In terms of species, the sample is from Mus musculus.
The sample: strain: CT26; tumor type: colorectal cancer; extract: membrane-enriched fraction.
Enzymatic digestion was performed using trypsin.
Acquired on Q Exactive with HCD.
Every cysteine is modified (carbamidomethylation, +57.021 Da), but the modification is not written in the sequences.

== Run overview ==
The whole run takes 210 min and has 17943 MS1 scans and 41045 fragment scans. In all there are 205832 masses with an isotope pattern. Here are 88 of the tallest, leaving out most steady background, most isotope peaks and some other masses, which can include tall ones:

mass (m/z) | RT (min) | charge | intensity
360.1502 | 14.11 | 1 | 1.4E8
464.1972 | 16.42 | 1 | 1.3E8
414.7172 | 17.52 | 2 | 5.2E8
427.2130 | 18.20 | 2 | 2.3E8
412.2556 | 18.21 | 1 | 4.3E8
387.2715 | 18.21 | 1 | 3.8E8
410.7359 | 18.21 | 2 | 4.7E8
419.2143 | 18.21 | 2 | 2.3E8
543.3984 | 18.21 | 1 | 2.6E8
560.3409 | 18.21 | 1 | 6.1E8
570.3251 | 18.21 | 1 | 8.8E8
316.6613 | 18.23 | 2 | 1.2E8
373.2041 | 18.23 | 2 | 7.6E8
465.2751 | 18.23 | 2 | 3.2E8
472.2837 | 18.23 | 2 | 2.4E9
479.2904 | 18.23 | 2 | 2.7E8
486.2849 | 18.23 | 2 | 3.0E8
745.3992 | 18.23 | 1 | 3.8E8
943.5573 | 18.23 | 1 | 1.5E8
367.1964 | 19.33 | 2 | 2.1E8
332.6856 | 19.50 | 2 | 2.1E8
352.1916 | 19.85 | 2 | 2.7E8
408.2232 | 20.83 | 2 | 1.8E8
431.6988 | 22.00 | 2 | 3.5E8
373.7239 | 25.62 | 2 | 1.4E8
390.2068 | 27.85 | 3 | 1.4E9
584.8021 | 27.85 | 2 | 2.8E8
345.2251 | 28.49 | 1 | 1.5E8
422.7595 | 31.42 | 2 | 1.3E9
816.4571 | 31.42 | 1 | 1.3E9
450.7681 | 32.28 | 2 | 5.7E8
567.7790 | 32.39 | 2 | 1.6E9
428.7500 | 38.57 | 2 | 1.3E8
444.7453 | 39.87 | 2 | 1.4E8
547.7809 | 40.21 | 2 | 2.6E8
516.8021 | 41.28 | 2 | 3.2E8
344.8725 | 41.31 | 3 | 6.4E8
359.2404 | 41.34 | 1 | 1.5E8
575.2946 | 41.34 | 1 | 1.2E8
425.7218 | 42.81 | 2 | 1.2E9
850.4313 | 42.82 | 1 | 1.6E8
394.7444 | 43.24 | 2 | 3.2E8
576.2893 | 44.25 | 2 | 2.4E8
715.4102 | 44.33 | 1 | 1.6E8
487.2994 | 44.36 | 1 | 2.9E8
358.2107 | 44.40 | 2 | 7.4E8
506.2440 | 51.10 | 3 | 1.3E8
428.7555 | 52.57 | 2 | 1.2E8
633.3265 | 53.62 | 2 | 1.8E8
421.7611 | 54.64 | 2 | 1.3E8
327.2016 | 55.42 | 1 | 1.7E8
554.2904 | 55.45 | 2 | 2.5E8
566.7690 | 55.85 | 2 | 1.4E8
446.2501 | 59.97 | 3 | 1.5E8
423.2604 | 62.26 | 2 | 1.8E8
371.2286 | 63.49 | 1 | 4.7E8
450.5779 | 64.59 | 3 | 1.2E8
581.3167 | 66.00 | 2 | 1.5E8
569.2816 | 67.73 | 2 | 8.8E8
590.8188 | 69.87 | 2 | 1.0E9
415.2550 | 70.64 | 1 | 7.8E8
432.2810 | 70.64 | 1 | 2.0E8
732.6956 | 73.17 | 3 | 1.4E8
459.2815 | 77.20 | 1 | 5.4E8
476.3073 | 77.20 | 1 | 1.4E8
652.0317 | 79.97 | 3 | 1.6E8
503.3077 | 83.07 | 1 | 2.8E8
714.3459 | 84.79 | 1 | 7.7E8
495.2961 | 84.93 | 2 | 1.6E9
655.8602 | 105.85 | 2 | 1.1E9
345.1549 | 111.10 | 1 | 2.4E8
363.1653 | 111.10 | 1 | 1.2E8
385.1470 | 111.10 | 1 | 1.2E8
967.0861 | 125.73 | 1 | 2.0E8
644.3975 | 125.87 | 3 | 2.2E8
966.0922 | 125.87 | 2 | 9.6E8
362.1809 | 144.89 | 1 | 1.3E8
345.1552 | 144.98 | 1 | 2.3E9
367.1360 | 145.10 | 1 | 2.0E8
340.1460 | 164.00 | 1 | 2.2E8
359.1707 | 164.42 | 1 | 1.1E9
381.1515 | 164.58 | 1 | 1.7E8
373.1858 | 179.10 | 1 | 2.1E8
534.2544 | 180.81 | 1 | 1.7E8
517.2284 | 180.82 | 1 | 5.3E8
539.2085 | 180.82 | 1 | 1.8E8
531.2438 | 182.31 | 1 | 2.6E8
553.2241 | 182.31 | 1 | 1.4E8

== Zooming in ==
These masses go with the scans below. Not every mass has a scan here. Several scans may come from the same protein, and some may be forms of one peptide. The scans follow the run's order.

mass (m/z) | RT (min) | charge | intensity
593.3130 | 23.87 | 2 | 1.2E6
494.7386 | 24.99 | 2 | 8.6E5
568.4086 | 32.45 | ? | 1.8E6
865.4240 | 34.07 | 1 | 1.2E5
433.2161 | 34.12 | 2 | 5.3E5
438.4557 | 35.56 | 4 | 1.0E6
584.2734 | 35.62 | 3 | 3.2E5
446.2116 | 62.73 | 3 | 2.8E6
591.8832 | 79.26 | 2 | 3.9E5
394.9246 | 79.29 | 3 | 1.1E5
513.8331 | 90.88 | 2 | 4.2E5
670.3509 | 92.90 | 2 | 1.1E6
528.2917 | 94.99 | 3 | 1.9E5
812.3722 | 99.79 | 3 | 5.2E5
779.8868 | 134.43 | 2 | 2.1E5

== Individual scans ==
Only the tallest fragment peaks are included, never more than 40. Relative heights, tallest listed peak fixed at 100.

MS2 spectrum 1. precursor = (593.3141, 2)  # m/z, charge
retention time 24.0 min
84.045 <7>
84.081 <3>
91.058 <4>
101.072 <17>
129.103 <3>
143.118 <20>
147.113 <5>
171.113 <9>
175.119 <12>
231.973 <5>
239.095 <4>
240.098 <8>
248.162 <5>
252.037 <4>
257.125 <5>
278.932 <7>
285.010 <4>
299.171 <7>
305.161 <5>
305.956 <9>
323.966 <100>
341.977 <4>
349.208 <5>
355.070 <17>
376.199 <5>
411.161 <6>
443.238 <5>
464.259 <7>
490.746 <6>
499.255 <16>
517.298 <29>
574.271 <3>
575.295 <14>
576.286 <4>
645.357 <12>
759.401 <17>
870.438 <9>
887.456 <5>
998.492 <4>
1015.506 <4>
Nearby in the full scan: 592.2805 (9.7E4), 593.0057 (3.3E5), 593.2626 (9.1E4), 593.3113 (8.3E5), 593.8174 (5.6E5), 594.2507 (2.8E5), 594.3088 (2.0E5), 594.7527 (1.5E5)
Marked peaks: y1 (147.113), y2 (248.162), y3 (349.208), y5 (517.298), y7 (645.357), y8 (759.401), y9 (887.456), b2 (171.113), b3 (299.171), y1-H2O (129.103), y9-NH3 (870.438), y10-NH3 (998.492), y10-H2O++ (499.255), a2 (143.118), imm(Q-NH3) (84.045), imm(K-NH3) (84.081), imm(Q) (101.072)
Interpretation: AVQQNGAPATTK (0.99)
Protein: Very long chain fatty acid elongase 1 (Elovl1, Q9JLJ5)

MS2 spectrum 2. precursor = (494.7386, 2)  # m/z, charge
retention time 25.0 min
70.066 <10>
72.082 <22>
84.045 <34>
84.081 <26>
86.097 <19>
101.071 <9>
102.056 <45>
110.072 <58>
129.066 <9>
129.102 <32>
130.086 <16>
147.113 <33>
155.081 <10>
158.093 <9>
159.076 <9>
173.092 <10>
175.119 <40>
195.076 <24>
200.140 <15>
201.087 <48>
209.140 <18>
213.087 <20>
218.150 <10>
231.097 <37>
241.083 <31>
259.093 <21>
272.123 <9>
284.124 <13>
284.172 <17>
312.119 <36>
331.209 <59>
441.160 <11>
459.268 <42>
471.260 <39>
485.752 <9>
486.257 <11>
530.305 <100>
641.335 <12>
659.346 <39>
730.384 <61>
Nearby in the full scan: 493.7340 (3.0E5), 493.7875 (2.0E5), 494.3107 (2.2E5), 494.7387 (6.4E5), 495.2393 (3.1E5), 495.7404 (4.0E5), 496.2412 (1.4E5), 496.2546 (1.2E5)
Marked peaks: y1 (175.119), y3 (331.209), y4 (459.268), y5 (530.305), y6 (659.346), y7 (730.384), b2 (259.093), y1-NH3 (158.093), y6-H2O (641.335), b2-H2O (241.083), b3-H2O (312.119), b4-H2O (441.160), a1 (102.056), a2 (231.097), internal EA-CO (173.092), internal EA (201.087), internal AEA (272.123), imm(V) (72.082), imm(E-H2O) (84.045), imm(Q) (101.071)
Interpretation: EEAEAQGVR (0.99)
Protein: Hepatoma-derived growth factor (Hdgf, P51859)

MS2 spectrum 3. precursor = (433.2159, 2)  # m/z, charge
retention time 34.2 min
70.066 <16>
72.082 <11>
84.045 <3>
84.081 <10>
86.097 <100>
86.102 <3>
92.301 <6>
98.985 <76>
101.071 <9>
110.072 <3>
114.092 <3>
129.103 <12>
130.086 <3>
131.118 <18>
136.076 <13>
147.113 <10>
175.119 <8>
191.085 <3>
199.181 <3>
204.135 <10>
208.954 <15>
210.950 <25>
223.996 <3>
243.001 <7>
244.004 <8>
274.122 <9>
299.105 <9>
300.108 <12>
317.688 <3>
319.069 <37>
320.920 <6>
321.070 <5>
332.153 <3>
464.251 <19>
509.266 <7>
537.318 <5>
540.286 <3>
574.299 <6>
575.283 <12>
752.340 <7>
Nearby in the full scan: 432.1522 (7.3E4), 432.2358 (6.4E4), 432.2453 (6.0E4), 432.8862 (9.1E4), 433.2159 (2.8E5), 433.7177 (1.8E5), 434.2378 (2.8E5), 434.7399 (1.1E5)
Marked peaks: y1 (147.113), y2 (204.135), y4 (464.251), y6 (752.340), b2 (274.122), y1-H2O (129.103), y1-NH3 (130.086), y5-NH3 (575.283), imm(P) (70.066), imm(Q-NH3) (84.045), imm(K-NH3) (84.081), imm(L/I) (86.097), imm(Q) (101.071), imm(Y) (136.076)
Interpretation: LCQPYGK (0.99)
Protein: RNA-binding motif, single-stranded-interacting protein 1 (Rbms1, Q91W59) (or a close relative)

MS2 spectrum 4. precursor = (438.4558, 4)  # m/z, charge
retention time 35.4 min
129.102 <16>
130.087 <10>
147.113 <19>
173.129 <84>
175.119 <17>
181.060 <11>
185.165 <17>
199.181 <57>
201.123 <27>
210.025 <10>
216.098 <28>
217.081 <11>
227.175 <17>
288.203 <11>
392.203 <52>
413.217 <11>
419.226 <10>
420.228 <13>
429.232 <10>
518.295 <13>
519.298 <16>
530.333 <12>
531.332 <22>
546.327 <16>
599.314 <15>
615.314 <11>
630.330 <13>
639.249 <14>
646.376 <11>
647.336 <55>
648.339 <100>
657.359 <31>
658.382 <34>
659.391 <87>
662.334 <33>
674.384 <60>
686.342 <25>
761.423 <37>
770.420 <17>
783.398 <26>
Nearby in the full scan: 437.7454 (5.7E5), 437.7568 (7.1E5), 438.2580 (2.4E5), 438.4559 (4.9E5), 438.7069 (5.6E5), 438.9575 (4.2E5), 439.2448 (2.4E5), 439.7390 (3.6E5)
Marked peaks: y1 (147.113), y3 (413.217), y5 (599.314), y6 (686.342), y7 (783.398), y7++ (392.203), b6 (639.249), y1-H2O (129.102), y1-NH3 (130.087), a2 (216.098)
Interpretation: DQHNGSLTDPSSVHEK (0.90)
Protein: Vacuole membrane protein 1 (Vmp1, Q99KU0)

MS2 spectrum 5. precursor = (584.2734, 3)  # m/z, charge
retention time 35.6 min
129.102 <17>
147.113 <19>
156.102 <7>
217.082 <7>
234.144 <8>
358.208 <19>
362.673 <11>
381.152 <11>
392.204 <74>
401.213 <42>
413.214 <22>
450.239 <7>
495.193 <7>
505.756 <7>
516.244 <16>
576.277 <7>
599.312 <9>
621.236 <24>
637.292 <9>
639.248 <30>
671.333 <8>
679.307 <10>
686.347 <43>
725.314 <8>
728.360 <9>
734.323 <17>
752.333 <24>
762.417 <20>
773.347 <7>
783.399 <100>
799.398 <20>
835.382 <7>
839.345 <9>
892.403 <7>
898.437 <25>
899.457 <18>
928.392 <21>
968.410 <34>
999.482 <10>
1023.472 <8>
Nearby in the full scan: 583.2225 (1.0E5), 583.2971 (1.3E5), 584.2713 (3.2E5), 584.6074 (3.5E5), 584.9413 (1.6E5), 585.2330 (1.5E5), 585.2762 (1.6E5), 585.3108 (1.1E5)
The same neutral mass as scan 4, in a different charge state and at about the same time. The peaks in common include scan 4's b6, y1, y3, y5, y6, y7 and y7++.
Marked peaks: y1 (147.113), y3 (413.214), y5 (599.312), y6 (686.347), y7 (783.399), y7++ (392.204), y9 (999.482), b3 (381.152), b4 (495.193), b6 (639.248), b7 (752.333), b9 (968.410), y1-H2O (129.102), b6-H2O (621.236), b7-H2O (734.323), internal TD (217.082), internal PSSVHE (637.292)
Interpretation: DQHNGSLTDPSSVHEK (0.99)
Protein: Vacuole membrane protein 1 (Vmp1, Q99KU0)

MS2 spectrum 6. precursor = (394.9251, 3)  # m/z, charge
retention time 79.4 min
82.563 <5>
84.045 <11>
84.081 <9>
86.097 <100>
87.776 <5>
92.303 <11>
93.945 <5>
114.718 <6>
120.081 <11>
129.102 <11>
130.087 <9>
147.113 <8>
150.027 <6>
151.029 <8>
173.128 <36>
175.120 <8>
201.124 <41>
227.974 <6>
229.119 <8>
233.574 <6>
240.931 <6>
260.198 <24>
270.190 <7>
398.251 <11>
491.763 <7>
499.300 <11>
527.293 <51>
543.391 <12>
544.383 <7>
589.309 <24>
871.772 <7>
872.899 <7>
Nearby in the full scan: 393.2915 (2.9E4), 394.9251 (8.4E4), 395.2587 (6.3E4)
Marked peaks: y1 (147.113), y2 (260.198), y5 (543.391), b2 (270.190), b3 (398.251), b4 (527.293), y1-H2O (129.102), y1-NH3 (130.087), a4 (499.300), imm(E-H2O) (84.045), imm(K-NH3) (84.081), imm(L/I) (86.097)
Interpretation: RLQELALVLK (0.99)
Protein: Transmembrane protein 120A (Tmem120a, Q8C1E7)

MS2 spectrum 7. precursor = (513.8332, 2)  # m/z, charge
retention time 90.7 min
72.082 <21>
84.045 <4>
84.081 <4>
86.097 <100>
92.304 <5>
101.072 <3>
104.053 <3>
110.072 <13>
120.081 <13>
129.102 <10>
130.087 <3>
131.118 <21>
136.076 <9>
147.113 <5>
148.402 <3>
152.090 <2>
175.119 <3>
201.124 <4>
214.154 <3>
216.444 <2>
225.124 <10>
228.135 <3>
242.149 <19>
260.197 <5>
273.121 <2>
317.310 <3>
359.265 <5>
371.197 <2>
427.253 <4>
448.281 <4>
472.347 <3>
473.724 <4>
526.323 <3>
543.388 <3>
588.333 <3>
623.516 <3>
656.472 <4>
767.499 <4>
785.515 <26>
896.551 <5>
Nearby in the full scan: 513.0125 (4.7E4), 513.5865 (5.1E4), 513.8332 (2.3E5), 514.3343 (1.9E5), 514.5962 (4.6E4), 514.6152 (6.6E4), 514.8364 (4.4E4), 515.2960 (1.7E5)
Compared with scan 6, the neutral mass is about 156.10 Da lighter. Shared peaks include scan 6's y1, y2 and y5. Moved by the same mass: that scan's b3 to 242.149 (b2 here), b4 to 371.197 (b3 here).
Marked peaks: y1 (147.113), y2 (260.197), y3 (359.265), y4 (472.347), y5 (543.388), y6 (656.472), y7 (785.515), b2 (242.149), b3 (371.197), y1-H2O (129.102), y1-NH3 (130.087), y7-H2O (767.499), y8-NH3 (896.551), y8-H2O++ (448.281), b2-NH3 (225.124), a2 (214.154), internal ELAL (427.253), imm(V) (72.082), imm(E-H2O) (84.045), imm(K-NH3) (84.081), imm(L/I) (86.097), imm(Q) (101.072)
Interpretation: LQELALVLK (0.99)
Protein: Transmembrane protein 120A (Tmem120a, Q8C1E7)

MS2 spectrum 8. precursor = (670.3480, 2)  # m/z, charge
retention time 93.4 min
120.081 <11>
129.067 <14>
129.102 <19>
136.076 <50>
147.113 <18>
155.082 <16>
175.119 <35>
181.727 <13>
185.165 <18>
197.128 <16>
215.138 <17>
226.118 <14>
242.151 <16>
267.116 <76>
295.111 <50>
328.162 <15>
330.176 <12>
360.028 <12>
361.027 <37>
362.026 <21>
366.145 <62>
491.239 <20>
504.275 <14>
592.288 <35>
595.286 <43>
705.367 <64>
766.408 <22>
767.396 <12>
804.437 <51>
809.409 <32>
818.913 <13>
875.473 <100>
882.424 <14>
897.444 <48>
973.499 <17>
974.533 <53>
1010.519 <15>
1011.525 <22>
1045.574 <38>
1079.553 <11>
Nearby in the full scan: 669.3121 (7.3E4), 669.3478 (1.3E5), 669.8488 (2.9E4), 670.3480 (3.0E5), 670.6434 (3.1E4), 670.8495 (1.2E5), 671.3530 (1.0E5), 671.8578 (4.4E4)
Marked peaks: y1 (175.119), y4 (491.239), y5 (592.288), y6 (705.367), y7 (804.437), y8 (875.473), y9 (974.533), y10 (1045.574), b2 (295.111), b3 (366.145), a2 (267.116), internal IT-H2O (197.128), internal IT (215.138), internal AVA (242.151), imm(Y) (136.076)
Interpretation: MYAVAVITGQMR (0.99)
Protein: Prostaglandin E synthase (Ptges, Q9JM51)

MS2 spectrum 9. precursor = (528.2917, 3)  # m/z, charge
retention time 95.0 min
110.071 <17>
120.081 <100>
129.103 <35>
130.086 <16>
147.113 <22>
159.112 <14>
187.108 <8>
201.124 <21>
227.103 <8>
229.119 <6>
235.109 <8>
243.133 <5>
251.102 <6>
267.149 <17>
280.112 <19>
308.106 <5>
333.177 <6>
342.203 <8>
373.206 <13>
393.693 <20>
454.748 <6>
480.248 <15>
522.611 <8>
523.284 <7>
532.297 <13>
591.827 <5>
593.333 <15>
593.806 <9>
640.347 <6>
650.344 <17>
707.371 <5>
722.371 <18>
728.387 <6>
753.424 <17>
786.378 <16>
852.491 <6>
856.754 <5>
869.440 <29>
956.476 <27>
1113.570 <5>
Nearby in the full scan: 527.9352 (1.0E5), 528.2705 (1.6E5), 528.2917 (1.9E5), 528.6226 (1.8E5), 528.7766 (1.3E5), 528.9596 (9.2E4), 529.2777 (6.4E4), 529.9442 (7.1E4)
Marked peaks: y1 (147.113), y3 (373.206), y3++ (187.108), y6 (786.378), y6++ (393.693), y9 (1113.570), b9++ (532.297), y1-H2O (129.103), y1-NH3 (130.086), b2-NH3 (227.103), b9-H2O++ (523.284), parent-NH3+++ (522.611), internal DI-CO (201.124), internal DI (229.119), internal DIL (342.203), imm(H) (110.071), imm(F) (120.081)
Interpretation: KDILDLVHEFPEK (0.90)
Protein: Oxidoreductase NAD-binding domain-containing protein 1 (Oxnad1, Q8VE38)

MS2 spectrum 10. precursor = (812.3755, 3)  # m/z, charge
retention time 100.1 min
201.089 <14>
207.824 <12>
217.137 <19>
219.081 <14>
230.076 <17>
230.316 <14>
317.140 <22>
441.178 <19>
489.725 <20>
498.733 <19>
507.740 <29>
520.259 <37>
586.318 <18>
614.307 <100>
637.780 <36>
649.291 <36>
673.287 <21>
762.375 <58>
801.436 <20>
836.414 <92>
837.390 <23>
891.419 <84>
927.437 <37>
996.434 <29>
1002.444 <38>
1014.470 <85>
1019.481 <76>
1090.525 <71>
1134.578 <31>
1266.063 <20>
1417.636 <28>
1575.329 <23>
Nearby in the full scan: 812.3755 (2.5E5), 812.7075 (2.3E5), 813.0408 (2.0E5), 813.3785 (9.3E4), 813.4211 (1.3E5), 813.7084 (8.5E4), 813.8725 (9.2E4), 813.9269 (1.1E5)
Marked peaks: y4 (520.259), y5 (649.291), y6 (762.375), y7 (891.419), y8 (1019.481), y9 (1090.525), b2 (317.140), b5 (614.307), b8 (927.437), b9 (1014.470), b9++ (507.740), b11++ (637.780), b12++ (673.287), y8-NH3 (1002.444), b9-H2O++ (498.733), a5 (586.318), internal EA (201.089), internal SM (219.081)
Interpretation: CRPSLPSESMEAAQELENQMK (0.99)
Protein: Transmembrane protein 120A (Tmem120a, Q8C1E7)

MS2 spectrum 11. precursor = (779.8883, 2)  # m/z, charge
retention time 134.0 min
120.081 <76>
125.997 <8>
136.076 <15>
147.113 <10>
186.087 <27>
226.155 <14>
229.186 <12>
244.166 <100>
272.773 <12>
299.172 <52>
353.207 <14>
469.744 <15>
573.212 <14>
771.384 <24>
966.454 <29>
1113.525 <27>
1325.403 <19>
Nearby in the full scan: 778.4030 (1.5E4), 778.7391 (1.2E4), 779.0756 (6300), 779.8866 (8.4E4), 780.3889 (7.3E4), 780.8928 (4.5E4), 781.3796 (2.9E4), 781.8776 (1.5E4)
Marked peaks: y1 (147.113), y2 (244.166), y8 (966.454), y9 (1113.525), b2 (186.087), b3 (299.172), y2-H2O (226.155), imm(F) (120.081), imm(Y) (136.076)
Interpretation: QGLFFDMEAYLPK (0.99)
Protein: Transmembrane protein 120A (Tmem120a, Q8C1E7)

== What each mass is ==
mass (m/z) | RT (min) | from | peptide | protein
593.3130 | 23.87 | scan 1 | AVQQNGAPATTK | Elovl1
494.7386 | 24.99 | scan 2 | EEAEAQGVR | Hdgf
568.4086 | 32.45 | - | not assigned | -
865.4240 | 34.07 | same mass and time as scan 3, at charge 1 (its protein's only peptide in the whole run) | LCQPYGK | Rbms1 (or a close relative) (rests on one peptide)
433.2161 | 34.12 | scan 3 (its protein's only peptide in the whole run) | LCQPYGK | Rbms1 (or a close relative) (rests on one peptide)
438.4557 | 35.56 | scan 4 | DQHNGSLTDPSSVHEK | Vmp1
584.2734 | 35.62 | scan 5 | DQHNGSLTDPSSVHEK | Vmp1
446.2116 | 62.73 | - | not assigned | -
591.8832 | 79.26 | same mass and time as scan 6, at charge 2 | RLQELALVLK | Tmem120a
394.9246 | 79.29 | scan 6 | RLQELALVLK | Tmem120a
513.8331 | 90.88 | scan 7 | LQELALVLK | Tmem120a
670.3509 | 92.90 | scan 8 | MYAVAVITGQMR | Ptges
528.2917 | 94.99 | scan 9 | KDILDLVHEFPEK | Oxnad1
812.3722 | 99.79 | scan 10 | CRPSLPSESMEAAQELENQMK | Tmem120a
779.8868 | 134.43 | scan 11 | QGLFFDMEAYLPK | Tmem120a

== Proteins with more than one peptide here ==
- Scans 6, 7, 10 and 11: 4 peptides of Transmembrane protein 120A (Tmem120a, Q8C1E7). These scans cover residues 57-66, 68-88 and 91-103 of its 343 residues.